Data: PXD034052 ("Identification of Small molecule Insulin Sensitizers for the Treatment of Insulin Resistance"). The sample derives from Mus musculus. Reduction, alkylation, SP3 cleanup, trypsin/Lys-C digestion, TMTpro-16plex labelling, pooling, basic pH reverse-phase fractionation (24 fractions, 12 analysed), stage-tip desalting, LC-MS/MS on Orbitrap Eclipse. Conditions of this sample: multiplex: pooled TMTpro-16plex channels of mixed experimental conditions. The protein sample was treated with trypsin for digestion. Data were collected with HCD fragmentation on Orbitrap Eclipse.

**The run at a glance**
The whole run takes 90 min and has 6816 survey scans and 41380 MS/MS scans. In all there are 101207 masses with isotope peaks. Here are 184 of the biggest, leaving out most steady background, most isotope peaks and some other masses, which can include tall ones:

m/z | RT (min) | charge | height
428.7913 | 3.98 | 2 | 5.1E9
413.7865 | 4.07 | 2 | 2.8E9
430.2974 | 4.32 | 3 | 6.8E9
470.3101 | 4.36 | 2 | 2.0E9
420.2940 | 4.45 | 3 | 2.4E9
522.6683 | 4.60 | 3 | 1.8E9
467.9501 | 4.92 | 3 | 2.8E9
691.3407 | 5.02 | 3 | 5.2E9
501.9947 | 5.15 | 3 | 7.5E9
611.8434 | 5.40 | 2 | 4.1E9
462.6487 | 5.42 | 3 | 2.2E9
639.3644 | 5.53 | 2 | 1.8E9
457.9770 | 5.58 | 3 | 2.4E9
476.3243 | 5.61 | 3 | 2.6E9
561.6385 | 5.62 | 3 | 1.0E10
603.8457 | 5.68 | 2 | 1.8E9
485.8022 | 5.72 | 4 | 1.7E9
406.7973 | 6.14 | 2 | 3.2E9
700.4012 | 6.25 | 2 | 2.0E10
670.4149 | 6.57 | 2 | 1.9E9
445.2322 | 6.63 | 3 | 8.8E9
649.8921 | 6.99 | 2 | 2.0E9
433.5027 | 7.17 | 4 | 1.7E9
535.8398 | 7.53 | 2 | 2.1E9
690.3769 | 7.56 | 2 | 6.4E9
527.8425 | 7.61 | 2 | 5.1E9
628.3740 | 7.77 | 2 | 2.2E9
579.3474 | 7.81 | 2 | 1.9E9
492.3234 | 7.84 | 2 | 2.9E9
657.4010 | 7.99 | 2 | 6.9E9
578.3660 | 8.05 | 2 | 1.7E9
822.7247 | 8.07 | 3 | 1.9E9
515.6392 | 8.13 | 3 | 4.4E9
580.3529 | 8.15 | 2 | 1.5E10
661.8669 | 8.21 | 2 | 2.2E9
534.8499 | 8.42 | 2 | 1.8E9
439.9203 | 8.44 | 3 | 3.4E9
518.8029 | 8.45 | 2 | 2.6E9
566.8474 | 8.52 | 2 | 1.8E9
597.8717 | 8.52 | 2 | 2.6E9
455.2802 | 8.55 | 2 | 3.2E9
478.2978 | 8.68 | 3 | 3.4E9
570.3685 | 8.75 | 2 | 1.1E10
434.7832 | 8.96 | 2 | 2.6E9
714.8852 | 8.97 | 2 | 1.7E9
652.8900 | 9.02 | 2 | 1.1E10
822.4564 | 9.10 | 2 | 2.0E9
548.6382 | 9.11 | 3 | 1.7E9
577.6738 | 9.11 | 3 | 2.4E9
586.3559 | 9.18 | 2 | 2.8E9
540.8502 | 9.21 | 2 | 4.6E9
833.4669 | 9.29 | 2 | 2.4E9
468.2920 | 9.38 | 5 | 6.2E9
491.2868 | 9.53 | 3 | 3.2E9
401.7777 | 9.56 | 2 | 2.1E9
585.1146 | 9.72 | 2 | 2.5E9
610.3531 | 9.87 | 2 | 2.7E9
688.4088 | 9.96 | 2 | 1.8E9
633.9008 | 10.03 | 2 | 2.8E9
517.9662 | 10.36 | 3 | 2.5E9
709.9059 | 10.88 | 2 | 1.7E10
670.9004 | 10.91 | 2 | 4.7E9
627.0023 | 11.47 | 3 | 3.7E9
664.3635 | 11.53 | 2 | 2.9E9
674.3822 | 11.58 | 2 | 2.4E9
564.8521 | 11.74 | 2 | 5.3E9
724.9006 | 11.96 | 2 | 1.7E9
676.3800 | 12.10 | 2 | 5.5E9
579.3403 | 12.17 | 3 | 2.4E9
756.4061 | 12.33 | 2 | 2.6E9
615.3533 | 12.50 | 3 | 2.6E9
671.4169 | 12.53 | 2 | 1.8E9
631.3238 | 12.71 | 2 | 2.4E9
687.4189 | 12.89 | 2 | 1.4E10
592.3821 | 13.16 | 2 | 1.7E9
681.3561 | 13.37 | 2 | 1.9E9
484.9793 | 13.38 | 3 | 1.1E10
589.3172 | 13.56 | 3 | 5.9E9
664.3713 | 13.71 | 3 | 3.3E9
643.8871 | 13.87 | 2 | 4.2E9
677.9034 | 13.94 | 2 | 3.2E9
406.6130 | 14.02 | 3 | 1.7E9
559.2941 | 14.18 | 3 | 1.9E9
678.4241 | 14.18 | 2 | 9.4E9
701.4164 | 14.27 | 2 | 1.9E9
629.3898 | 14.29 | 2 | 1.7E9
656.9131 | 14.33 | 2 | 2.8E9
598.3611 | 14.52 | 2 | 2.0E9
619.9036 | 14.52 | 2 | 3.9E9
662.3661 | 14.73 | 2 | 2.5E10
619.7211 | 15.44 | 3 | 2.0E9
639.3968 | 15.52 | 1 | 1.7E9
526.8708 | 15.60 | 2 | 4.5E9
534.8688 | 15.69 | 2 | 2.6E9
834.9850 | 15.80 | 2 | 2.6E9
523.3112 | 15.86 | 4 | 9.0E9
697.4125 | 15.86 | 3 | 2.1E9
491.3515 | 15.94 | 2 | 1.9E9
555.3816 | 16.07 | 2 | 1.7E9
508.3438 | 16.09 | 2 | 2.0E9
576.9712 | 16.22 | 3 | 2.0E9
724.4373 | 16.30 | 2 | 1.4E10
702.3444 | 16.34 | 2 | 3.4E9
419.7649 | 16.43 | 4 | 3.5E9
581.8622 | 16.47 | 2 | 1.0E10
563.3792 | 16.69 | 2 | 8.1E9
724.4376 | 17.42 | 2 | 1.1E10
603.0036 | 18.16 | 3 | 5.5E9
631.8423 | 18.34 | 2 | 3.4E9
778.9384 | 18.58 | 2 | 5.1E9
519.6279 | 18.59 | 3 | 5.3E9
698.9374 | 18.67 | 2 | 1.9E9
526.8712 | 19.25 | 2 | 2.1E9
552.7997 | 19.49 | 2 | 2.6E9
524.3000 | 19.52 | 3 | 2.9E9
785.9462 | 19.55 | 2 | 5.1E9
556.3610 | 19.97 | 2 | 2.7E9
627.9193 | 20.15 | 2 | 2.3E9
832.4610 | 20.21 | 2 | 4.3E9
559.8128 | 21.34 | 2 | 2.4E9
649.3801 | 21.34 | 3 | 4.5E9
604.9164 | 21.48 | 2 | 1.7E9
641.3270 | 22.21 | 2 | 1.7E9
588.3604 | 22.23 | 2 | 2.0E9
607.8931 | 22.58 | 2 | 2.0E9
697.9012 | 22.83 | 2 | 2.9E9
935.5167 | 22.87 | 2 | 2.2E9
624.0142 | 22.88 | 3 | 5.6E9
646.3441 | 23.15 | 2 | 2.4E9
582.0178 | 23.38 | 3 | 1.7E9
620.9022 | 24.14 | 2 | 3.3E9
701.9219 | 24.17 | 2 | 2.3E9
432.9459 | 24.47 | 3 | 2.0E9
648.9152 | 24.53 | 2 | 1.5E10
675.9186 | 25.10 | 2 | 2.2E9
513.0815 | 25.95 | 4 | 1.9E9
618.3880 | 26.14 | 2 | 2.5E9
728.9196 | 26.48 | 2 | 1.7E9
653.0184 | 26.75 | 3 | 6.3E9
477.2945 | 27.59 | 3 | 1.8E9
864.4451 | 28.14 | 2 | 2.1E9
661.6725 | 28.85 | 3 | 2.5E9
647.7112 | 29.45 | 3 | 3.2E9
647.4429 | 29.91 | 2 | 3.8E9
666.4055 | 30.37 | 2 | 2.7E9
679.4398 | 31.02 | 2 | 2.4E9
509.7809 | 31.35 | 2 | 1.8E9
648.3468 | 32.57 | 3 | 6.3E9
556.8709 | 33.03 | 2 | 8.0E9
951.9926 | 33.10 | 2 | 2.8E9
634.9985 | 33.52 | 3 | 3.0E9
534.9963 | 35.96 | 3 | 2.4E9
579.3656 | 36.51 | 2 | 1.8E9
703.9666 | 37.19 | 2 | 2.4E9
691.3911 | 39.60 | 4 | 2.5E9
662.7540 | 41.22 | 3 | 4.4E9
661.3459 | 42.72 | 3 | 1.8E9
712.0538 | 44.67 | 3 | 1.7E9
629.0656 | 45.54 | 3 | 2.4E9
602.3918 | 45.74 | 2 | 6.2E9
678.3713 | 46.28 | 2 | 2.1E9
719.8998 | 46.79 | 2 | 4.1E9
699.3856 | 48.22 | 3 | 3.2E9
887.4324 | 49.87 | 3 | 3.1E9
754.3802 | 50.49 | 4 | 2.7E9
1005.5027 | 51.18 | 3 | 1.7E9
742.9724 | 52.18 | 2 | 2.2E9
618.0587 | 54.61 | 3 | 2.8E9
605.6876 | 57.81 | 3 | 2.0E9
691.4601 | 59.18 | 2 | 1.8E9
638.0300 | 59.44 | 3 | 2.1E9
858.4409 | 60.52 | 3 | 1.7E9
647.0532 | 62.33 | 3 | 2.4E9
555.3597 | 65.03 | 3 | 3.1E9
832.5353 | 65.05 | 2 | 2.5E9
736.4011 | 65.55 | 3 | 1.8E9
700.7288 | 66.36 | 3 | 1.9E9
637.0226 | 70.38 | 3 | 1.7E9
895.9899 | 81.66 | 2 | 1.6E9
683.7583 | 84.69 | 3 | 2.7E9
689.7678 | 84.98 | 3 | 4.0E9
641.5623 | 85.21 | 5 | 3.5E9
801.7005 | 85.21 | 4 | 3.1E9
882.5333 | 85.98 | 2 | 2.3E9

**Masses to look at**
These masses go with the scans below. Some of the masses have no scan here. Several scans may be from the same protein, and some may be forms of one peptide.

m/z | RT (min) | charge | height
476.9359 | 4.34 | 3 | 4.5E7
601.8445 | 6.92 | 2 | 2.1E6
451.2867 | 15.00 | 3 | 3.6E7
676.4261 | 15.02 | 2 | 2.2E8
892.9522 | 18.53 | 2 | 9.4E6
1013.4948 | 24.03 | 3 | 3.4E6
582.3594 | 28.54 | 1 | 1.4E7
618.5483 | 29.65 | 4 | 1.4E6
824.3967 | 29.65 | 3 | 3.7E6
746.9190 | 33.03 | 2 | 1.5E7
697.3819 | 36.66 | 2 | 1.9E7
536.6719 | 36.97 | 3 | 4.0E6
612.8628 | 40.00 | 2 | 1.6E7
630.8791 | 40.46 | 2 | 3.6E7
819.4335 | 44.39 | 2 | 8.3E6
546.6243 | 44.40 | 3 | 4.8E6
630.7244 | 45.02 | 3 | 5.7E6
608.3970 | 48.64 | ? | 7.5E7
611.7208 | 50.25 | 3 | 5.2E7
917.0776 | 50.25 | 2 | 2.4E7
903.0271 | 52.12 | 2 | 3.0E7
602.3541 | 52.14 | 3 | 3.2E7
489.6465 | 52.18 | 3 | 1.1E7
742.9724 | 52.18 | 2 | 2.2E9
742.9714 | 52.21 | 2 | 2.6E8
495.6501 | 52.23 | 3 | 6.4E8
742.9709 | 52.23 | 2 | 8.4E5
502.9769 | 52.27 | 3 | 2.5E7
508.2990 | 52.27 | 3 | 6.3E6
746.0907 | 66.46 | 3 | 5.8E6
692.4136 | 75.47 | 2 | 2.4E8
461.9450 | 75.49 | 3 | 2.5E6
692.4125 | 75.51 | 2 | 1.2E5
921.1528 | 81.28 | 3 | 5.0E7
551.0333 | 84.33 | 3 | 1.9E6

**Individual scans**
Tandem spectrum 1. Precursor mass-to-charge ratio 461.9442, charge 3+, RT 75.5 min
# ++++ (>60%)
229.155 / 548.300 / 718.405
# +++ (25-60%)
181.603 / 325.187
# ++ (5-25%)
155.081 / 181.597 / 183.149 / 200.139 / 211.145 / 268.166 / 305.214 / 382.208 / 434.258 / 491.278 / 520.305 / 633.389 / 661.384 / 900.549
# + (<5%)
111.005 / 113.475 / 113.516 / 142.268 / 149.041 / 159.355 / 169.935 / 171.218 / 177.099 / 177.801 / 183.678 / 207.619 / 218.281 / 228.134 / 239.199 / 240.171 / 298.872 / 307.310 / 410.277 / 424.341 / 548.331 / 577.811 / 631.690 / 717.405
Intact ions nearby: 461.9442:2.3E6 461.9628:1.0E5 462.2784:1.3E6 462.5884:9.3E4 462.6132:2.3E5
Ion assignments: 155.081: internal GP, 200.139: internal LN-CO, 211.145: y2-H2O, 228.134: internal LN, 229.155: y2, 268.166: internal LGP, 305.214: tag ion, 325.187: internal PLN, 382.208: internal GPLN, 434.258: b1, 491.278: b2, 520.305: a3, 548.300: b3, 633.389: a4, 661.384: b4, 718.405: b5
Peptide: [+304.2071]-EGGLGPLNIPL
How sure: 0.99
Next best: none in contention
Source protein: Peroxiredoxin-2 (Prdx2, Q61171)

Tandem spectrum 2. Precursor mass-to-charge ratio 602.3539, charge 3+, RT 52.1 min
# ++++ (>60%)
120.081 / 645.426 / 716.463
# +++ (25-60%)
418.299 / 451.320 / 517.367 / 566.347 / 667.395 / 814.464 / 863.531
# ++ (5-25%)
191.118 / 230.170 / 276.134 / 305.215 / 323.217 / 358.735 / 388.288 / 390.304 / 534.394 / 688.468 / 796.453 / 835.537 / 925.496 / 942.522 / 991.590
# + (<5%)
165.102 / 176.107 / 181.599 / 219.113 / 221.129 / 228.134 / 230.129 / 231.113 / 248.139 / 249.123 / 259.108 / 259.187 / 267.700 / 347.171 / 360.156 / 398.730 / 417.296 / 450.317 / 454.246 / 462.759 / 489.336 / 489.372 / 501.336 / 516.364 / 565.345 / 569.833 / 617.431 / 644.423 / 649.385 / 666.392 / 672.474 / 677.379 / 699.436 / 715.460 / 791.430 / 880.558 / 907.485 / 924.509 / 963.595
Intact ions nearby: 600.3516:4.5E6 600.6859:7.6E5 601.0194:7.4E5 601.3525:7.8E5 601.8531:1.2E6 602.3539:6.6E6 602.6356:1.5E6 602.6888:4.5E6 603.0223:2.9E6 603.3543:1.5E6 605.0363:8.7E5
Ion assignments: 120.081: Imm-F, 191.118: internal AF-CO, 219.113: internal AF, 221.129: internal FT-CO, 228.134: internal VQ, 231.113: internal FT-H2O, 248.139: internal FQ-CO, 249.123: internal FT, 276.134: internal FQ, 305.215: tag ion, 347.171: internal QAF, 390.304: a1, 398.730: y4-H2O++, 418.299: b1, 451.320: y1, 462.759: y5-H2O++, 489.372: a2, 517.367: b2, 566.347: y2, 617.431: a3, 645.426: b3, 649.385: y3-H2O, 667.395: y3, 688.468: a4, 699.436: b4-NH3, 716.463: b4, 796.453: y4-H2O, 814.464: y4, 835.537: a5, 863.531: b5, 924.509: y5-H2O, 925.496: y5-NH3, 942.522: y5, 963.595: a6, 991.590: b6
Peptide: [+304.2071]-LVQAFQFTDK[+304.2071]
How sure: 0.99
Next best: none in contention
Source protein: Peroxiredoxin-1 (Prdx1, P35700)

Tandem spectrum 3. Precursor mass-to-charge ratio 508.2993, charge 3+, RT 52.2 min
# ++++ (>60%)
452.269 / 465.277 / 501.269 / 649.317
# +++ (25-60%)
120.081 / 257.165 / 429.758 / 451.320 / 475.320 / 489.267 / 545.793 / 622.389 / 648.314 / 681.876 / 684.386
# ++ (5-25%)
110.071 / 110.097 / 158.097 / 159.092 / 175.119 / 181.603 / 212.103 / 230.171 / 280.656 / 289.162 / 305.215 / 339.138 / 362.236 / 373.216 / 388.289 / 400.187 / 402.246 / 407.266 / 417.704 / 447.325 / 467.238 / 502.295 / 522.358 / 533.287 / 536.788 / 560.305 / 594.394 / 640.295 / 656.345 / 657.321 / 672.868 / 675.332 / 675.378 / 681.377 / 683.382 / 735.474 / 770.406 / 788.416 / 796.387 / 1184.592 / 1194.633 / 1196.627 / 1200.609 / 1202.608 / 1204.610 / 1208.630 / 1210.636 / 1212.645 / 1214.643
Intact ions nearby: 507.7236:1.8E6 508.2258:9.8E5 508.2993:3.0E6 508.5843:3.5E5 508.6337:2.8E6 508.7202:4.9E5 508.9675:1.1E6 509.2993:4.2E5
Ion assignments: 120.081: Imm-F, 305.215: tag ion, 362.236: b1, 447.325: a2, 451.320: y1, 475.320: b2, 502.295: p-H2O+++, 522.358: y2, 594.394: a3, 622.389: b3, 657.321: y3-H2O, 675.332: y3, 735.474: b4, 770.406: y4-H2O, 788.416: y4
Peptide: [+304.2071]-GLFIIDAK[+304.2071], carrying a calcium ion in place of two protons (+37.947 Da) at an undetermined site
How sure: 0.90
Next best: none in contention
Source protein: Peroxiredoxin-2 (Prdx2, Q61171)

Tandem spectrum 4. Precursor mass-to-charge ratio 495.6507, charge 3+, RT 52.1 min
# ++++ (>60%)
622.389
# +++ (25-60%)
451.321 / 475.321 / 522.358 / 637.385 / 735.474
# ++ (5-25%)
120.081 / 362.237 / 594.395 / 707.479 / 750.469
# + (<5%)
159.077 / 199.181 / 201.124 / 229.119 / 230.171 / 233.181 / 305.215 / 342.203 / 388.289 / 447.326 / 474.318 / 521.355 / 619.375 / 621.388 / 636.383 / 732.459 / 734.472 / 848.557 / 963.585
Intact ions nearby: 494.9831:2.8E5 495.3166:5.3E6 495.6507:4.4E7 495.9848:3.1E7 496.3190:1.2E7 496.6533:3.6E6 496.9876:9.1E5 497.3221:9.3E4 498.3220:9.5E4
Compared with scan 3, the neutral mass is about 37.95 Da lighter. Shared peaks include that scan's b1, b2, b3, b4, y1 and y2. Moved by the same mass: that scan's y3 to 637.385, y4 to 750.469.
Ion assignments: 120.081: Imm-F, 201.124: internal ID-CO, 229.119: internal ID, 305.215: tag ion, 342.203: internal IID, 362.237: b1, 447.326: a2, 451.321: y1, 475.321: b2, 522.358: y2, 594.395: a3, 619.375: y3-H2O, 622.389: b3, 637.385: y3, 707.479: a4, 732.459: y4-H2O, 735.474: b4, 750.469: y4, 848.557: b5, 963.585: b6
Peptide: [+304.2071]-GLFIIDAK[+304.2071]
How sure: 0.99
Next best: none in contention
Source protein: Peroxiredoxin-2 (Prdx2, Q61171)

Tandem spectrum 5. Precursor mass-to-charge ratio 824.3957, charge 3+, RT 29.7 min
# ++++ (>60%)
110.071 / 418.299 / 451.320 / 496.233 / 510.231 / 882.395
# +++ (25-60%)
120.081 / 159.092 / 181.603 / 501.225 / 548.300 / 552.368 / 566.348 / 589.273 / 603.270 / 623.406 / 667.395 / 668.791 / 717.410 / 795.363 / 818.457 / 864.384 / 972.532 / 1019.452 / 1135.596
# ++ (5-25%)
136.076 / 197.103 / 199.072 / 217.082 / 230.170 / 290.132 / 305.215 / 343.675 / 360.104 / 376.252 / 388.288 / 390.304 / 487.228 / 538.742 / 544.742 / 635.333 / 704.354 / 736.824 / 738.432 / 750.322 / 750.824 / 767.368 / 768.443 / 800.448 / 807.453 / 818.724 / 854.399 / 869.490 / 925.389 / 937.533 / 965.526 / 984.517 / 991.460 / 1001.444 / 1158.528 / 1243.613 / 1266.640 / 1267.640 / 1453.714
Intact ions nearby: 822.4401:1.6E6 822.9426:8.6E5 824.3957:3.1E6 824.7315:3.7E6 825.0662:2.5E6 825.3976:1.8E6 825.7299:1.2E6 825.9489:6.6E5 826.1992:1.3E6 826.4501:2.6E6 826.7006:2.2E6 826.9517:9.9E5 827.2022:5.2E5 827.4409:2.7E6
Ion assignments: 110.071: Imm-H, 120.081: Imm-F, 136.076: Imm-Y, 159.092: Imm-W, 305.215: tag ion, 376.252: b1, 451.320: y1, 501.225: b7-H2O++, 510.231: b7++, 548.300: b3, 552.368: y2, 603.270: b8++, 623.406: y3, 635.333: b4, 668.791: b9++, 738.432: y4, 750.322: b10++, 767.368: a5, 795.363: b5, 807.453: y5-H2O, 818.724: p-NH3+++, 854.399: a6, 864.384: b6-H2O, 882.395: b6, 972.532: y6, 991.460: a7, 1001.444: b7-H2O, 1019.452: b7, 1135.596: y7, 1266.640: y8, 1267.640: y8 M+1
Peptide: [+304.2071]-AGDSC[+57.0215]SHWMYFSDATK[+304.2071]
How sure: 0.99
Next best: none in contention
Source protein: Bridge-like lipid transfer protein family member 3B (Bltp3b, A2RSJ4)

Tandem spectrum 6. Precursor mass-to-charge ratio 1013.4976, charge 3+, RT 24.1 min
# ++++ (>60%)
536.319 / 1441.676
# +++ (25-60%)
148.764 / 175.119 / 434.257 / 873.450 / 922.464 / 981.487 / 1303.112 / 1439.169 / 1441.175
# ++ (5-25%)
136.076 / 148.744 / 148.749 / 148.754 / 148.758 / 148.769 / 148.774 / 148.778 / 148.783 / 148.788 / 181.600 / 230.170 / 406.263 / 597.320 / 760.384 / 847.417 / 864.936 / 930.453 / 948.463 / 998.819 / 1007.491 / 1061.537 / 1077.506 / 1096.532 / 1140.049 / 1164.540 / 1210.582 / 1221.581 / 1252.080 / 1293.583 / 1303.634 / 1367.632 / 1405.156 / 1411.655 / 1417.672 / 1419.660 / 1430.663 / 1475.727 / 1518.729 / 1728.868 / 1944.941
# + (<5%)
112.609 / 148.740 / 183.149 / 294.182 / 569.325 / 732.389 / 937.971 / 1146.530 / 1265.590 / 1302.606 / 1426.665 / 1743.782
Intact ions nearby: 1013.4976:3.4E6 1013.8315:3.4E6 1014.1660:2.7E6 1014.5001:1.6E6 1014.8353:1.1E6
Ion assignments: 136.076: Imm-Y, 175.119: y1, 406.263: a1, 434.257: b1, 536.319: y4, 569.325: a2, 597.320: b2, 732.389: a3, 760.384: b3, 847.417: b4, 864.936: y16-NH3++, 873.450: y16++, 922.464: y8, 930.453: b5-H2O, 937.971: y17++, 948.463: b5, 981.487: y18++, 1007.491: p-H2O+++, 1061.537: y9-NH3, 1077.506: b6, 1096.532: y20++, 1140.049: y21++, 1146.530: b7-H2O, 1164.540: b7, 1221.581: y22++, 1252.080: b20++, 1265.590: a8, 1293.583: b8, 1302.606: b21++, 1303.112: y23++, 1303.634: y12-NH3, 1367.632: b22-NH3++, 1417.672: y13-NH3, 1518.729: y14-NH3, 1728.868: y16-NH3, 1944.941: y18-NH3
Peptide: [+304.2071]-EYYSTESEPLTNGGQRPSSDTFLR
How sure: 0.99
Next best: none in contention
Source protein: Bridge-like lipid transfer protein family member 3B (Bltp3b, A2RSJ4)

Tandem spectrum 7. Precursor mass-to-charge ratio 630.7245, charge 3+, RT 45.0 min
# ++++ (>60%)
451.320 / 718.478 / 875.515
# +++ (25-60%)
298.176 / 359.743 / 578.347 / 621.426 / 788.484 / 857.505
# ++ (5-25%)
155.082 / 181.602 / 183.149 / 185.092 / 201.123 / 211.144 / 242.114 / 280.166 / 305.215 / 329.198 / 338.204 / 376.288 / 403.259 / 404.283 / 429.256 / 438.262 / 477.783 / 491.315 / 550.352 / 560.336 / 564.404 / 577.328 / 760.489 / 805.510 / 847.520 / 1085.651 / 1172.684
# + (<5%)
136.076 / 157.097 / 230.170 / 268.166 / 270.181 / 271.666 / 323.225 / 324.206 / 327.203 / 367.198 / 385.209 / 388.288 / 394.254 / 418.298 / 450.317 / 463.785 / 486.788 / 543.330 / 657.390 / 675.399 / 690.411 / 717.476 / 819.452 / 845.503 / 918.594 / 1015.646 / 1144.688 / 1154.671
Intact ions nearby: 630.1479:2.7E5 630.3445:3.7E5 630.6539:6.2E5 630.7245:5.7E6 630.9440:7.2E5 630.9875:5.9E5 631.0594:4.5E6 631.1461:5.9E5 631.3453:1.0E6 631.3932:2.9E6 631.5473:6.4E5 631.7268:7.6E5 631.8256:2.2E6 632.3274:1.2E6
Ion assignments: 155.082: internal PG, 157.097: internal SP-CO, 183.149: internal PL-CO, 185.092: internal SP, 201.123: internal LS, 211.144: internal PL, 242.114: internal SPG, 268.166: internal PGI, 280.166: internal SPL-H2O, 298.176: internal SPL, 305.215: tag ion, 359.743: y4++, 376.288: a1, 385.209: internal SSPL, 394.254: y5-H2O++, 403.259: y5++, 404.283: b1, 451.320: y1, 491.315: b2, 543.330: y8-NH3++, 550.352: a3, 560.336: b3-H2O, 564.404: y2, 578.347: b3, 621.426: y3, 657.390: b4-H2O, 675.399: b4, 718.478: y4, 760.489: a5, 788.484: b5, 805.510: y5, 847.520: a6, 857.505: b6-H2O, 875.515: b6, 918.594: y6, 1015.646: y7, 1085.651: b8, 1144.688: a9, 1154.671: b9-H2O, 1172.684: b9
Peptide: [+304.2071]-VSSPLSPLSPGIK[+304.2071]
How sure: 0.99
Next best: none in contention
Source protein: CTTNBP2 N-terminal-like protein (Cttnbp2nl, Q99LJ0)

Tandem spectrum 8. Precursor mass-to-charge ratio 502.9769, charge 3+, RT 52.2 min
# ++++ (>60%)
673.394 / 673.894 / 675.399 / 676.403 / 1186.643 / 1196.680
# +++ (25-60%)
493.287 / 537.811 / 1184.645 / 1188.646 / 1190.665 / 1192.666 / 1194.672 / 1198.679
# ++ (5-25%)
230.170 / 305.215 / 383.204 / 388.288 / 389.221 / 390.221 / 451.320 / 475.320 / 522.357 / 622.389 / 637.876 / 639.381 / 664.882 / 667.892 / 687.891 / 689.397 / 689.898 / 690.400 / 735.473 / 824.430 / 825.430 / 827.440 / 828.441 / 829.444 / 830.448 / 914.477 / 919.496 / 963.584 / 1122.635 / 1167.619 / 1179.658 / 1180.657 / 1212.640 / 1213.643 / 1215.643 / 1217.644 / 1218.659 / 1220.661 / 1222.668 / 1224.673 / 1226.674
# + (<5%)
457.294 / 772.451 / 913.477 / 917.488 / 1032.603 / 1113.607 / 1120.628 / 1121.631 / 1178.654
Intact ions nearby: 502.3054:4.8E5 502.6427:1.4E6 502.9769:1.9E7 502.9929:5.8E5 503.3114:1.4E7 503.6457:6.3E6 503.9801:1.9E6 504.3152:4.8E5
Ion assignments: 305.215: tag ion, 451.320: y1, 475.320: b2, 522.357: y2, 622.389: b3, 735.473: b4, 772.451: y4, 1032.603: y6
Peptide: [+304.2071]-GLFIIDAK[+304.2071] and a sodium ion in place of a proton (+21.982 Da), position not fixed by the fragments
How sure: 0.40
Next best: anything else (confidence 0.60)
Source protein: Peroxiredoxin-2 (Prdx2, Q61171), if the peptide is right

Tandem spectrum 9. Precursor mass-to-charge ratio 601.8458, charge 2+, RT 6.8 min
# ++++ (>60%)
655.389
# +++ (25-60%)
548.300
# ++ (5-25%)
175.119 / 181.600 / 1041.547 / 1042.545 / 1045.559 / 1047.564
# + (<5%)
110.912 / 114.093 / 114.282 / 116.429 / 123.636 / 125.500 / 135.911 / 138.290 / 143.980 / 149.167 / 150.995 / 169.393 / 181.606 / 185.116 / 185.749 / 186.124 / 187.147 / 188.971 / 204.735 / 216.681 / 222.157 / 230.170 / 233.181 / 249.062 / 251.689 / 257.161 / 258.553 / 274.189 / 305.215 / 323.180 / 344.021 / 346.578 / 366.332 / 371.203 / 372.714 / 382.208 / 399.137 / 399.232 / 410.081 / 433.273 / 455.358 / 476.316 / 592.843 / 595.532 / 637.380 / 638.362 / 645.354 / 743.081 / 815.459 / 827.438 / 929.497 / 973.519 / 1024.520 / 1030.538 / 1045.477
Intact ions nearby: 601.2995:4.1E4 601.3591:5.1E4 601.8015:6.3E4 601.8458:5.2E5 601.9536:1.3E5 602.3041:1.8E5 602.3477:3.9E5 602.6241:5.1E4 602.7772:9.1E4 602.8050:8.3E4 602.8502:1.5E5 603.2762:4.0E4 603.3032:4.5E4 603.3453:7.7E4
Ion assignments: 175.119: y1, 257.161: y2-NH3, 274.189: y2, 305.215: tag ion, 371.203: y3-NH3, 382.208: internal PVAN, 433.273: b2, 548.300: b3, 592.843: p-H2O++, 638.362: y6-NH3, 645.354: b4, 655.389: y6, 815.459: b6, 827.438: y8, 929.497: b7
Peptide: [+304.2071]-AGDPVANVR
How sure: 0.99
Next best: none in contention
Source protein: Serine/threonine-protein phosphatase 2A 65 kDa regulatory subunit A alpha isoform (Ppp2r1a, Q76MZ3)

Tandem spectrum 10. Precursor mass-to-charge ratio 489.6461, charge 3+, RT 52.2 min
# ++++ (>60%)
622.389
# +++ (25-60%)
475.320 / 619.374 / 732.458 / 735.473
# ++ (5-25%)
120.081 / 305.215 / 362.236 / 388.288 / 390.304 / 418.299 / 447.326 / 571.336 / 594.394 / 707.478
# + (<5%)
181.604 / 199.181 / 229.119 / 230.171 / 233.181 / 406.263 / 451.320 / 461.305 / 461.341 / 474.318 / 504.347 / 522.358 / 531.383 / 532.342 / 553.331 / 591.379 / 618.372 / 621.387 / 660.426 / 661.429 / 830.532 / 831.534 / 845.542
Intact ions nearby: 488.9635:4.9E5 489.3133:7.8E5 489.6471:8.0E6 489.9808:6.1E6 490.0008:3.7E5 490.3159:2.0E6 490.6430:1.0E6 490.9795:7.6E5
Compared with scan 4, the neutral mass is about 18.01 Da lighter. The peaks in common include scan 4's b1, b2, b3, b4, y1 and y2. Shifted by that mass: scan 4's y3 to 619.374, y4 to 732.458.
Ion assignments: 120.081: Imm-F, 305.215: tag ion, 362.236: b1, 447.326: a2, 451.320: y1, 475.320: b2, 504.347: y2-H2O, 522.358: y2, 594.394: a3, 619.374: y3, 622.389: b3, 707.478: a4, 732.458: y4, 735.473: b4, 845.542: y5
Peptide: [+304.2071]-GLFIID[-18.0106]AK[+304.2071]
How sure: 0.90
Next best: none in contention
Source protein: Peroxiredoxin-2 (Prdx2, Q61171)

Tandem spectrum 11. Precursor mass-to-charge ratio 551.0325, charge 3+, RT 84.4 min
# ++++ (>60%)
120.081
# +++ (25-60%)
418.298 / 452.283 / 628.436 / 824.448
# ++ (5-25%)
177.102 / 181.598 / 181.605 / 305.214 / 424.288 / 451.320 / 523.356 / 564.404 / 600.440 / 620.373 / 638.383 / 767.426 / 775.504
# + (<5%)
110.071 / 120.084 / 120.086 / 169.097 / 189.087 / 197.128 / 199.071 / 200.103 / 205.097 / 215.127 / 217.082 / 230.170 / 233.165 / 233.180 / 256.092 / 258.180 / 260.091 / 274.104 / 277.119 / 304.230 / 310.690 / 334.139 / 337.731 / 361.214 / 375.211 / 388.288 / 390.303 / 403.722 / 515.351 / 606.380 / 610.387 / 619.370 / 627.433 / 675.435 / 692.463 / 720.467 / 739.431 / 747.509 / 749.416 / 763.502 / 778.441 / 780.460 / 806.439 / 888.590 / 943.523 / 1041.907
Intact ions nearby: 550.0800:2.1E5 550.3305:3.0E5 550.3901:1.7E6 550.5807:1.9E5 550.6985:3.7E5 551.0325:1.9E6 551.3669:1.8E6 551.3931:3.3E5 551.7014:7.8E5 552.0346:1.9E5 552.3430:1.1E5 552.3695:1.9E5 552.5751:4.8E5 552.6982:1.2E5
Ion assignments: 120.081: Imm-F, 200.103: internal AQ, 305.214: tag ion, 390.303: a1, 418.298: b1, 451.320: y1, 515.351: b2, 564.404: y2, 600.440: a3, 628.436: b3, 675.435: y3-NH3, 692.463: y3, 747.509: a4, 763.502: y4, 775.504: b4, 888.590: b5
Peptide: [+304.2071]-LPLFLAQLK[+304.2071]
How sure: 0.99
Next best: none in contention
Source protein: Serine/threonine-protein phosphatase 2A 65 kDa regulatory subunit A alpha isoform (Ppp2r1a, Q76MZ3) (or a close relative)

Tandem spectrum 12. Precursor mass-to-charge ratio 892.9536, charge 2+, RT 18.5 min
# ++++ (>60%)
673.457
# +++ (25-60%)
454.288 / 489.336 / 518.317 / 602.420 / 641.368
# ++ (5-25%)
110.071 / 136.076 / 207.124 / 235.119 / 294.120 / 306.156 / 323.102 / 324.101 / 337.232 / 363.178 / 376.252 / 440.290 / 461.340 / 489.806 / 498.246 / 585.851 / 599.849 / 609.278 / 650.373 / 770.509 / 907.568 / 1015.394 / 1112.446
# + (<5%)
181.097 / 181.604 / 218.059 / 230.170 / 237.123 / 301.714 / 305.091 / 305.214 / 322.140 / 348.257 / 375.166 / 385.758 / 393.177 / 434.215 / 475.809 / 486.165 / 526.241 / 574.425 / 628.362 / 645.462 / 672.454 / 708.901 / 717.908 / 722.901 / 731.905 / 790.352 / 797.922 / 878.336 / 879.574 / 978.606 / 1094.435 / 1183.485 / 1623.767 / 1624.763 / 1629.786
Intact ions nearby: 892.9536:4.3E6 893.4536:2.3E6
Ion assignments: 110.071: Imm-H, 136.076: Imm-Y, 207.124: internal PH-CO, 218.059: internal C[+57.0215]G, 235.119: internal PH, 305.091: y3-H2O, 305.214: tag ion, 306.156: internal APH, 322.140: internal GYT, 323.102: y3, 324.101: internal YC[+57.0215], 348.257: a1, 363.178: internal PHAG, 376.252: b1, 393.177: internal AGYT, 461.340: a2, 486.165: y4, 489.336: b2, 489.806: b7++, 518.317: b8++, 526.241: internal PHAGY, 574.425: a3, 599.849: b9++, 602.420: b3, 641.368: b10-H2O++, 645.462: a4, 650.373: b10++, 673.457: b4, 722.901: b11-H2O++, 731.905: b11++, 770.509: b5, 878.336: y8, 879.574: a6, 907.568: b6, 978.606: b7, 1015.394: y9, 1094.435: y10-H2O, 1112.446: y10, 1183.485: y11
Peptide: [+304.2071]-AIIAPHAGYTYC[+57.0215]GS
How sure: 0.99
Next best: none in contention
Source protein: Protein MEMO1 (Memo1, Q91VH6)

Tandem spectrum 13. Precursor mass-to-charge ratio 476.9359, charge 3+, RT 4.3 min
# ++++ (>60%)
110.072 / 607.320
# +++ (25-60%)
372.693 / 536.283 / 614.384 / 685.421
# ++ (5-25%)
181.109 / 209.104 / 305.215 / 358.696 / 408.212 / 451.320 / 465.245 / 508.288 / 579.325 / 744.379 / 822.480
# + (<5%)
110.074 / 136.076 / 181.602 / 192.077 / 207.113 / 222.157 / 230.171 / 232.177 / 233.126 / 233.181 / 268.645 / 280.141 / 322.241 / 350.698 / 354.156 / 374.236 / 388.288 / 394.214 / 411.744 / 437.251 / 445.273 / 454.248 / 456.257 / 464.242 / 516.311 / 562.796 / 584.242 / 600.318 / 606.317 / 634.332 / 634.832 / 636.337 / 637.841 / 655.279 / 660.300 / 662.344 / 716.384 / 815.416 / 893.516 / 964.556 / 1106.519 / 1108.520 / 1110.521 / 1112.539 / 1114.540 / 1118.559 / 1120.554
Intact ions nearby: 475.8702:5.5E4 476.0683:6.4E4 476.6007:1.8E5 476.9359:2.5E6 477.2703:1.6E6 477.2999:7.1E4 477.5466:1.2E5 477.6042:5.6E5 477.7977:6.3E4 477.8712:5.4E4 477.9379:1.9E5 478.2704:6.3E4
Ion assignments: 110.072: Imm-H, 136.076: Imm-Y, 181.109: internal AH-CO, 209.104: internal AH, 280.141: internal AAH, 305.215: tag ion, 372.693: b4++, 408.212: b5++, 411.744: y4++, 437.251: a1, 451.320: y1, 465.245: b1, 508.288: a2, 536.283: b2, 579.325: a3, 607.320: b3, 614.384: y2, 685.421: y3, 716.384: a4, 744.379: b4, 815.416: b5, 822.480: y4, 893.516: y5, 964.556: y6
Peptide: [+304.2071]-C[+57.0215]AAHAYK[+304.2071]
How sure: 0.99
Next best: none in contention
Source protein: Protein MEMO1 (Memo1, Q91VH6)

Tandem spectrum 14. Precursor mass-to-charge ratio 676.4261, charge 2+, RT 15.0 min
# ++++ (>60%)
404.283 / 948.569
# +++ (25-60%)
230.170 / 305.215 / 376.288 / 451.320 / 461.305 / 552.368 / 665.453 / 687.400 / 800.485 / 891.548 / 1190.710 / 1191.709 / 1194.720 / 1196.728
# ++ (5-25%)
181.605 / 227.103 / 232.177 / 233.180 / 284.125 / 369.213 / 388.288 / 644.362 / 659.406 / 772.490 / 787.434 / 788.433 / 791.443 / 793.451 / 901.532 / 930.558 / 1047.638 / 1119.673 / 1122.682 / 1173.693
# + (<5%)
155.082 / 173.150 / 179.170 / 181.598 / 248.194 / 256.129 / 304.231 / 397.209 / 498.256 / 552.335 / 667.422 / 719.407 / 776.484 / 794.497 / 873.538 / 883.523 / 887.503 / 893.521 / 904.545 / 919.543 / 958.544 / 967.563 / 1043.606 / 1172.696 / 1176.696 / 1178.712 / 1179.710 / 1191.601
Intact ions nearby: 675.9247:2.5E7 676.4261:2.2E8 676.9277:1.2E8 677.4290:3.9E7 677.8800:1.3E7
Ion assignments: 155.082: internal GP, 227.103: internal PE, 284.125: internal GPE, 305.215: tag ion, 376.288: a1, 397.209: internal GPEI, 404.283: b1, 451.320: y1, 461.305: b2, 552.368: y2, 659.406: a4, 665.453: y3, 667.422: p-H2O++, 687.400: b4, 772.490: a5, 776.484: y4-H2O, 794.497: y4, 800.485: b5, 873.538: y5-H2O, 883.523: b6-H2O, 891.548: y5, 901.532: b6, 930.558: y6-H2O, 948.569: y6
Peptide: [+304.2071]-VGPEITK[+304.2071]
How sure: 0.99
Next best: none in contention
Source protein: Serine/threonine-protein phosphatase 2A 65 kDa regulatory subunit A alpha isoform (Ppp2r1a, Q76MZ3)

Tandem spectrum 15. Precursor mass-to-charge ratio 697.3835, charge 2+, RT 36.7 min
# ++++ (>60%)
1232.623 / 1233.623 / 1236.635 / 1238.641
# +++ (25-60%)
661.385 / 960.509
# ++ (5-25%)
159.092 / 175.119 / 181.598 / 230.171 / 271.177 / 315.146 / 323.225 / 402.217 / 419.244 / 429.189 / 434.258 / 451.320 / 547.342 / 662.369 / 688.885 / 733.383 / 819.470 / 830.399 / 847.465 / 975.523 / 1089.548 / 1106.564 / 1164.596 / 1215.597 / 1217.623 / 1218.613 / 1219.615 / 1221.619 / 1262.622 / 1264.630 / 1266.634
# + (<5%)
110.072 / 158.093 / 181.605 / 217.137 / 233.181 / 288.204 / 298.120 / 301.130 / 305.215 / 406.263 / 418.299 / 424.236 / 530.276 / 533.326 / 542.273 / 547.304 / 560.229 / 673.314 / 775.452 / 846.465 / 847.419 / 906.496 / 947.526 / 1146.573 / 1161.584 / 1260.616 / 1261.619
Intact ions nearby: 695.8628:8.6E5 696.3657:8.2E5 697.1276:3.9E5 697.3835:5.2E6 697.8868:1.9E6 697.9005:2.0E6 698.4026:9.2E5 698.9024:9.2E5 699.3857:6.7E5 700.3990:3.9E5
Ion assignments: 158.093: y1-NH3, 159.092: Imm-W, 175.119: y1, 271.177: y2-NH3, 288.204: y2, 305.215: tag ion, 402.217: y3-NH3, 406.263: a1, 419.244: y3, 429.189: internal NWQ, 434.258: b1, 530.276: y4-NH3, 542.273: internal INWQ, 547.304: y4, 547.342: b2, 560.229: internal NWQM, 661.385: b3, 733.383: y5, 819.470: a4, 830.399: y6-NH3, 847.419: y6, 847.465: b4, 947.526: a5, 960.509: y7, 975.523: b5, 1089.548: b6-NH3, 1106.564: b6
Peptide: [+304.2071]-EINWQMIR
How sure: 0.99
Next best: none in contention
Source protein: Bridge-like lipid transfer protein family member 3B (Bltp3b, A2RSJ4)

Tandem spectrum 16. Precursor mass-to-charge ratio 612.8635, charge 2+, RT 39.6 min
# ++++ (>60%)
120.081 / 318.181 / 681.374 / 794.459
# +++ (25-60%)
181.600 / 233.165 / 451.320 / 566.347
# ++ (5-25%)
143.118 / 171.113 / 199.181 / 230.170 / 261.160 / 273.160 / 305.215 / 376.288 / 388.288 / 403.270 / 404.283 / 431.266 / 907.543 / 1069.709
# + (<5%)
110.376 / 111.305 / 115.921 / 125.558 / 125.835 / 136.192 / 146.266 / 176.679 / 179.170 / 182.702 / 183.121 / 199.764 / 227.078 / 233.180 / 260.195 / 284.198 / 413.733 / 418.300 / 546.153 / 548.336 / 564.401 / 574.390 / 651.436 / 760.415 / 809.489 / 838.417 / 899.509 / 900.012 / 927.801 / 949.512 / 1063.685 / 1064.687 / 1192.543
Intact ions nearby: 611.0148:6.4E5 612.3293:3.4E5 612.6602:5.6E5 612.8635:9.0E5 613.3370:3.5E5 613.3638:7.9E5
Ion assignments: 120.081: Imm-F, 143.118: a2, 171.113: b2, 233.165: internal LF-CO, 261.160: internal LF, 305.215: tag ion, 318.181: b3, 403.270: a4, 431.266: b4, 451.320: y1, 548.336: y2-H2O, 566.347: y2, 681.374: y3, 794.459: y4, 907.543: y5
Peptide: GLFIIDDK[+304.2071]
How sure: 0.99
Next best: none in contention
Source protein: Peroxiredoxin-1 (Prdx1, P35700) (or a close relative)

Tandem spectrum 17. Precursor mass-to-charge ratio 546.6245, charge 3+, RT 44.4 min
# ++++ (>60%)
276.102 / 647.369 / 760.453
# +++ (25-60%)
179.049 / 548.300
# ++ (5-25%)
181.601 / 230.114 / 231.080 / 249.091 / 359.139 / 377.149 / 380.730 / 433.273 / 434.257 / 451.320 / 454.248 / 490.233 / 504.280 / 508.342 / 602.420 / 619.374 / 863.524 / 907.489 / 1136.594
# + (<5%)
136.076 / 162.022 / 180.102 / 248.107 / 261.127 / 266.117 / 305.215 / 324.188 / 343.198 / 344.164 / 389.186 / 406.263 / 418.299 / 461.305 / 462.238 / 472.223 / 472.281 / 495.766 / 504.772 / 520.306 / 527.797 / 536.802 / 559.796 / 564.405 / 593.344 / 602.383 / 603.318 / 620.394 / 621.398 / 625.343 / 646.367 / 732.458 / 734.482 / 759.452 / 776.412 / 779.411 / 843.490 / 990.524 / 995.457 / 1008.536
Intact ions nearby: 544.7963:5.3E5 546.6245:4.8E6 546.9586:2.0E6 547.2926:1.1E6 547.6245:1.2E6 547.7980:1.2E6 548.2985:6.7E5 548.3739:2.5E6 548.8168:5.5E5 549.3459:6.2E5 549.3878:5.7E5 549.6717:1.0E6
Ion assignments: 179.049: y1, 230.114: internal TQ, 231.080: internal M[+15.9949]T-H2O, 249.091: internal M[+15.9949]T, 261.127: internal IM[+15.9949], 276.102: y2, 305.215: tag ion, 343.198: internal TQI, 359.139: internal M[+15.9949]TQ-H2O, 377.149: internal M[+15.9949]TQ, 389.186: y3, 406.263: a1, 434.257: b1, 490.233: internal IM[+15.9949]TQ, 520.306: a2, 548.300: b2, 619.374: a3, 647.369: b3, 732.458: a4, 760.453: b4, 843.490: b5-CH4SO, 907.489: b5, 990.524: b6-H2O, 1008.536: b6, 1136.594: b7
Peptide: [+304.2071]-ENVIM[+15.9949]TQILPC[+57.0215]
How sure: 0.99
Next best: none in contention
Source protein: Serine/threonine-protein phosphatase 2A 65 kDa regulatory subunit A alpha isoform (Ppp2r1a, Q76MZ3)

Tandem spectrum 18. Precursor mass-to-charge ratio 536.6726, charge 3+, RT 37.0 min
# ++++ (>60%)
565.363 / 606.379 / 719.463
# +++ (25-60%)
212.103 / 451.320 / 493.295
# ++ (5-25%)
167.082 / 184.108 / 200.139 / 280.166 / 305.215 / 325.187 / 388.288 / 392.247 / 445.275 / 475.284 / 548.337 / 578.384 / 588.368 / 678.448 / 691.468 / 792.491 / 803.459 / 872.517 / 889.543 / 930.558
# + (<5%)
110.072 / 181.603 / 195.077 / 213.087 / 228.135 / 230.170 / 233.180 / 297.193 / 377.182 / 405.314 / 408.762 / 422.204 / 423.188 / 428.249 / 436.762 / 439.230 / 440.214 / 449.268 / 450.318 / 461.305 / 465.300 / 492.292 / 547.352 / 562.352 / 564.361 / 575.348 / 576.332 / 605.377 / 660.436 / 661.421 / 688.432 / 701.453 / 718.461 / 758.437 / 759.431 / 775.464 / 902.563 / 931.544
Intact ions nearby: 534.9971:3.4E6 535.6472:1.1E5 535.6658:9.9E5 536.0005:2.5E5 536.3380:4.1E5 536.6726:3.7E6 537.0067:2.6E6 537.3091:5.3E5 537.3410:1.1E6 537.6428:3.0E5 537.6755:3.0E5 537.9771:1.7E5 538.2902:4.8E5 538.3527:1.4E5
Ion assignments: 184.108: internal PN-CO, 200.139: internal NI-CO, 212.103: internal PN, 228.135: internal NI, 305.215: tag ion, 325.187: internal LPN, 392.247: b1, 436.762: y5-NH3++, 439.230: internal PNIN, 445.275: y5++, 451.320: y1, 465.300: a2, 475.284: b2-H2O, 493.295: b2, 547.352: y2-H2O, 548.337: y2-NH3, 565.363: y2, 578.384: a3, 588.368: b3-H2O, 606.379: b3, 660.436: y3-H2O, 661.421: y3-NH3, 678.448: y3, 691.468: a4, 701.453: b4-H2O, 719.463: b4, 775.464: y4-NH3, 792.491: y4, 872.517: y5-NH3, 889.543: y5, 902.563: a6, 930.558: b6
Peptide: [+304.2071]-STLLPNINK[+304.2071]
How sure: 0.99
Next best: none in contention
Source protein: Ectonucleotide pyrophosphatase/phosphodiesterase family member 3 (Enpp3, Q6DYE8)

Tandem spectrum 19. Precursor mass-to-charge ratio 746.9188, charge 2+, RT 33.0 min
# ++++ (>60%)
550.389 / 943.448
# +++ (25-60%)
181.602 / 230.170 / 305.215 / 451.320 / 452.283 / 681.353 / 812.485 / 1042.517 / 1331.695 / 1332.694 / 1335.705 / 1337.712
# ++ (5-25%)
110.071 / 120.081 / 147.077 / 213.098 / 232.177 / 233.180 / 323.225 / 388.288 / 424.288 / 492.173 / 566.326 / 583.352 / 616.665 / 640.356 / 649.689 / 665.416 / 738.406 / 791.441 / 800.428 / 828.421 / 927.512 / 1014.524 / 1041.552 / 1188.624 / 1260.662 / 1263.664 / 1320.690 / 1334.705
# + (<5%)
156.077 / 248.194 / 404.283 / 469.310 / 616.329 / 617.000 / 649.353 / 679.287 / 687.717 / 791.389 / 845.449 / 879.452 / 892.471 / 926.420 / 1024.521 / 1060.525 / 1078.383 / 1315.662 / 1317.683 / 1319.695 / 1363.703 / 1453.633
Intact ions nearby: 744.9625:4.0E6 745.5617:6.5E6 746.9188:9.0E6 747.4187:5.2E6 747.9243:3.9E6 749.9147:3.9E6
Ion assignments: 120.081: Imm-F, 305.215: tag ion, 424.288: a1, 451.320: y1, 452.283: b1, 492.173: internal NDFD, 550.389: y2, 566.326: b2, 665.416: y3, 681.353: b3, 738.406: p-NH3++, 800.428: a4, 812.485: y4, 828.421: b4, 926.420: b5-NH3, 927.512: y5, 943.448: b5, 1014.524: a6, 1041.552: y6, 1042.517: b6
Peptide: [+304.2071]-FNDFDVK[+304.2071]
How sure: 0.99
Next best: none in contention
Source protein: Bridge-like lipid transfer protein family member 3B (Bltp3b, A2RSJ4)

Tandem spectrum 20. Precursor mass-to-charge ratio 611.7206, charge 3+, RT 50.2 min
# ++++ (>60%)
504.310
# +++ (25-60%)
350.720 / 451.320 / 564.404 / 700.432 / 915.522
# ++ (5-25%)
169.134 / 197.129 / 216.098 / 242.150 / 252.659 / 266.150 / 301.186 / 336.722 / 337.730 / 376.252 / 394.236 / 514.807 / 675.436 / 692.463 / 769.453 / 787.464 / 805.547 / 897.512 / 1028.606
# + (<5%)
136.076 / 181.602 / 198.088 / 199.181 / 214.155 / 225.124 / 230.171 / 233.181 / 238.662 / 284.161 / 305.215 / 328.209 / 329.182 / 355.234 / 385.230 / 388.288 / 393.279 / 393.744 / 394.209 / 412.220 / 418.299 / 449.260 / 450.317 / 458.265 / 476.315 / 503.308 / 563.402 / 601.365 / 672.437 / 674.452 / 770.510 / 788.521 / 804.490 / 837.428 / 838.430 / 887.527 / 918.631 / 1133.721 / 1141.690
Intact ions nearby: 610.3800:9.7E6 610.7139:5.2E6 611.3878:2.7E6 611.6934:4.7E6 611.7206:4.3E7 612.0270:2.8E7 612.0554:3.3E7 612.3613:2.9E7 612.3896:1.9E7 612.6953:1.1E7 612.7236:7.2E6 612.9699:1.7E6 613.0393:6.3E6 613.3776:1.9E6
Ion assignments: 169.134: internal PV-CO, 197.129: internal PV, 198.088: internal SQ-H2O, 214.155: internal QI-CO, 216.098: internal SQ, 242.150: internal QI, 266.150: internal PVS-H2O, 284.161: internal PVS, 305.215: tag ion, 329.182: internal SQI, 355.234: internal QIL, 376.252: b1, 412.220: internal QPVS, 451.320: y1, 476.315: a2, 504.310: b2, 564.404: y2, 601.365: b3, 672.437: a4, 674.452: y3-H2O, 675.436: y3-NH3, 692.463: y3, 700.432: b4, 769.453: b5-H2O, 787.464: b5, 788.521: y4-NH3, 805.547: y4, 887.527: a6, 897.512: b6-H2O, 915.522: b6, 918.631: y5, 1028.606: b7, 1133.721: y7, 1141.690: b8
Peptide: [+304.2071]-AQPVSQILQLK[+304.2071]
How sure: 0.99
Next best: none in contention
Source protein: Ectonucleotide pyrophosphatase/phosphodiesterase family member 3 (Enpp3, Q6DYE8)

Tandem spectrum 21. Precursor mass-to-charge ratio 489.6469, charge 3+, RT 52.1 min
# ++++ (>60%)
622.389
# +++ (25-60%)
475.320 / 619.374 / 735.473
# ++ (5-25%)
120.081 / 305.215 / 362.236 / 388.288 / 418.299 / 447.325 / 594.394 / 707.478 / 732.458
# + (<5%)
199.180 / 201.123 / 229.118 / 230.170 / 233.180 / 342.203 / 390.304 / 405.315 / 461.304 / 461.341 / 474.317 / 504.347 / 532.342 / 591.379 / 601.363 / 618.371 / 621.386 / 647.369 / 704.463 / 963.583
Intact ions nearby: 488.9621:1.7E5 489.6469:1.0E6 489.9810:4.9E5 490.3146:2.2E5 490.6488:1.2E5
The same neutral mass and time as scan 10, whose b2, b3, b4, y3 and y4 are here too. So this is probably the same peptide, although on its own this scan gives no match.
Ion assignments: no ion series assigned
Peptide: not identified

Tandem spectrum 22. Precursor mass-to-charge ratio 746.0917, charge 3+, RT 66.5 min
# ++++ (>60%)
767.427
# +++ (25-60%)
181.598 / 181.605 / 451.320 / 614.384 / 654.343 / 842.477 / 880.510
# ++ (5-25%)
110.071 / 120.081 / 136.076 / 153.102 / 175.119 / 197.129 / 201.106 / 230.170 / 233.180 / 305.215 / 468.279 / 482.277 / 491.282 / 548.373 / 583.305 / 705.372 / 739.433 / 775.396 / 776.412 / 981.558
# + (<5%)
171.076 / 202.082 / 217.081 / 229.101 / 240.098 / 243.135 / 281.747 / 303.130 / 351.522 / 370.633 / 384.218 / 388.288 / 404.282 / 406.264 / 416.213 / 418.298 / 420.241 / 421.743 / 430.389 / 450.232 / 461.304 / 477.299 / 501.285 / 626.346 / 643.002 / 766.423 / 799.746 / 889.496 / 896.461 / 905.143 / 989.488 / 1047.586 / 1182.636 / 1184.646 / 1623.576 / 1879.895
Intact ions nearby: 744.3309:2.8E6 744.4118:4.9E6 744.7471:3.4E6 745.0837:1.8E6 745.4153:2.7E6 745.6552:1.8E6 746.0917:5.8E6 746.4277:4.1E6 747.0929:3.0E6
Ion assignments: 136.076: Imm-Y, 197.129: internal VP, 201.106: internal PM-CO, 202.082: internal SN, 229.101: internal PM, 303.130: internal TSN, 305.215: tag ion, 416.213: internal ITSN, 421.743: y4++, 451.320: y1, 468.279: b1, 583.305: b2, 614.384: y2, 626.346: a3, 654.343: b3, 739.433: a4, 767.427: b4, 842.477: y4, 880.510: b5, 981.558: b6, 1182.636: b8
Peptide: [+304.2071]-YDALITSNLVPMYK[+304.2071]
How sure: 0.99
Next best: none in contention
Source protein: Ectonucleotide pyrophosphatase/phosphodiesterase family member 3 (Enpp3, Q6DYE8)

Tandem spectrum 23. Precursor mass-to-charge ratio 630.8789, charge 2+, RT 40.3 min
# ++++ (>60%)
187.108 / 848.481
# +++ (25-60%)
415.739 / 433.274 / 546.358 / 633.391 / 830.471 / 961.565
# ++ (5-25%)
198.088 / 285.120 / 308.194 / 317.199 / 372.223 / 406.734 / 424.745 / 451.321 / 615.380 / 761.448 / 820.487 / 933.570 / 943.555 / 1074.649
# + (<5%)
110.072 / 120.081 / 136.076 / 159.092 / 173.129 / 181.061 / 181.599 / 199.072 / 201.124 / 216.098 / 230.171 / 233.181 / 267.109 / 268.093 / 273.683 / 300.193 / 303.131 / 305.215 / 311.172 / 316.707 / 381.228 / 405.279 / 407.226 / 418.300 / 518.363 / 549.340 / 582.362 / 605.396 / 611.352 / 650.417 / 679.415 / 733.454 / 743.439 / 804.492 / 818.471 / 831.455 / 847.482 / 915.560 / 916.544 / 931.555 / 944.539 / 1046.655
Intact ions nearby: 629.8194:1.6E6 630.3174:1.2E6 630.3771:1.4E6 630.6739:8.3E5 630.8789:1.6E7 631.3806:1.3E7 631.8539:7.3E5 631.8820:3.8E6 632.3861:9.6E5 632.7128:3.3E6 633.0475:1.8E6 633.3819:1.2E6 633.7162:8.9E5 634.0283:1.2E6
Ion assignments: 173.129: internal LS-CO, 187.108: y2, 198.088: internal SQ-H2O, 201.124: internal LS, 216.098: internal SQ, 285.120: internal SQS-H2O, 300.193: y3, 303.131: internal SQS, 305.215: tag ion, 405.279: a1, 433.274: b1, 518.363: a2, 546.358: b2, 605.396: a3, 615.380: b3-H2O, 633.391: b3, 733.454: a4, 743.439: b4-H2O, 761.448: b4, 820.487: a5, 830.471: b5-H2O, 831.455: b5-NH3, 848.481: b5, 933.570: a6, 943.555: b6-H2O, 944.539: b6-NH3, 961.565: b6, 1046.655: a7, 1074.649: b7
Peptide: [+304.2071]-QLSQSLLPA
How sure: 0.99
Next best: none in contention
Source protein: Serine/threonine-protein phosphatase 2A 65 kDa regulatory subunit A alpha isoform (Ppp2r1a, Q76MZ3) (or a close relative)

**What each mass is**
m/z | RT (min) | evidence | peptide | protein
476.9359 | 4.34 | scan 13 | [+304.2071]-C[+57.0215]AAHAYK[+304.2071] | Memo1
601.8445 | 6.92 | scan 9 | [+304.2071]-AGDPVANVR | Ppp2r1a
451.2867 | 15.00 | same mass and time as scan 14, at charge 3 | [+304.2071]-VGPEITK[+304.2071] | Ppp2r1a
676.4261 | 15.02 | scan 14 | [+304.2071]-VGPEITK[+304.2071] | Ppp2r1a
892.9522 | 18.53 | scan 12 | [+304.2071]-AIIAPHAGYTYC[+57.0215]GS | Memo1
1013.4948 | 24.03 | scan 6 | [+304.2071]-EYYSTESEPLTNGGQRPSSDTFLR | Bltp3b
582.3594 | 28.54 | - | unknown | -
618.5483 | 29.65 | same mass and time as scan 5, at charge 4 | [+304.2071]-AGDSC[+57.0215]SHWMYFSDATK[+304.2071] | Bltp3b
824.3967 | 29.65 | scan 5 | [+304.2071]-AGDSC[+57.0215]SHWMYFSDATK[+304.2071] | Bltp3b
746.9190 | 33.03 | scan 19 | [+304.2071]-FNDFDVK[+304.2071] | Bltp3b
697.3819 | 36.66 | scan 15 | [+304.2071]-EINWQMIR | Bltp3b
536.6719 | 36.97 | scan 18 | [+304.2071]-STLLPNINK[+304.2071] | Enpp3
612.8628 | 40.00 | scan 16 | GLFIIDDK[+304.2071] | Prdx1 (or a close relative)
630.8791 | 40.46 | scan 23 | [+304.2071]-QLSQSLLPA | Ppp2r1a (or a close relative)
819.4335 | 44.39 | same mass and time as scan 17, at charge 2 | [+304.2071]-ENVIM[+15.9949]TQILPC[+57.0215] | Ppp2r1a
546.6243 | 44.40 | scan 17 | [+304.2071]-ENVIM[+15.9949]TQILPC[+57.0215] | Ppp2r1a
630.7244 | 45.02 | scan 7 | [+304.2071]-VSSPLSPLSPGIK[+304.2071] | Cttnbp2nl
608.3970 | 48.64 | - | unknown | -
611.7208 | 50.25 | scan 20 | [+304.2071]-AQPVSQILQLK[+304.2071] | Enpp3
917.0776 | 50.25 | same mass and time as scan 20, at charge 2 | [+304.2071]-AQPVSQILQLK[+304.2071] | Enpp3
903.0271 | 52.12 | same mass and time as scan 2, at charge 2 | [+304.2071]-LVQAFQFTDK[+304.2071] | Prdx1
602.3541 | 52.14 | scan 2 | [+304.2071]-LVQAFQFTDK[+304.2071] | Prdx1
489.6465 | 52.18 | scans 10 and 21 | [+304.2071]-GLFIID[-18.0106]AK[+304.2071] | Prdx2
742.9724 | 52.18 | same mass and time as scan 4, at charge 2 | [+304.2071]-GLFIIDAK[+304.2071] | Prdx2
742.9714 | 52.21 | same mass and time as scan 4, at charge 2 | [+304.2071]-GLFIIDAK[+304.2071] | Prdx2
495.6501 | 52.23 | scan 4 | [+304.2071]-GLFIIDAK[+304.2071] | Prdx2
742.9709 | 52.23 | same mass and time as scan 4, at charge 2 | [+304.2071]-GLFIIDAK[+304.2071] | Prdx2
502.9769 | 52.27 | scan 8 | [+304.2071]-GLFIIDAK[+304.2071] with a sodium ion in place of a proton (+21.982 Da); the site is not settled (only a guess) | Prdx2, if the peptide is right
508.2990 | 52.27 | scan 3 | [+304.2071]-GLFIIDAK[+304.2071] plus a calcium ion in place of two protons (+37.947 Da), site not determined | Prdx2
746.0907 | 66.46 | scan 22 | [+304.2071]-YDALITSNLVPMYK[+304.2071] | Enpp3
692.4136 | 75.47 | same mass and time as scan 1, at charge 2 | [+304.2071]-EGGLGPLNIPL | Prdx2
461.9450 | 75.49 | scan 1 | [+304.2071]-EGGLGPLNIPL | Prdx2
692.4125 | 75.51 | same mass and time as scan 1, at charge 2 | [+304.2071]-EGGLGPLNIPL | Prdx2
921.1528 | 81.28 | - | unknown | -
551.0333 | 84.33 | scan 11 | [+304.2071]-LPLFLAQLK[+304.2071] | Ppp2r1a (or a close relative)

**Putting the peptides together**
- Scans 1, 3, 4 and 10: 2 peptides of Peroxiredoxin-2 (Prdx2, Q61171). These scans cover residues 93-103 and 128-135 of its 198 residues. Scan 8 may belong here too.
- Scans 2 and 16: 2 peptides of Peroxiredoxin-1 (Prdx1, P35700). These scans cover residues 129-136 and 159-168 of its 199 residues. 1 of the peptides could also come from a close relative.
- Scans 5, 6, 15 and 19: 4 peptides of Bridge-like lipid transfer protein family member 3B (Bltp3b, A2RSJ4). These scans cover residues 182-189, 310-316, 368-383 and 771-794 of its 1457 residues.
- Scans 9, 11, 14, 17 and 23: 5 peptides of Serine/threonine-protein phosphatase 2A 65 kDa regulatory subunit A alpha isoform (Ppp2r1a, Q76MZ3). These scans cover residues 274-280, 319-329, 366-374, 399-407 and 529-537 of its 589 residues. 2 of the peptides could also come from a close relative.
- Scans 12 and 13: 2 peptides of Protein MEMO1 (Memo1, Q91VH6). These scans cover residues 44-64 of its 297 residues.
- Scans 18, 20 and 22: 3 peptides of Ectonucleotide pyrophosphatase/phosphodiesterase family member 3 (Enpp3, Q6DYE8). These scans cover residues 178-186, 705-718 and 854-864 of its 874 residues.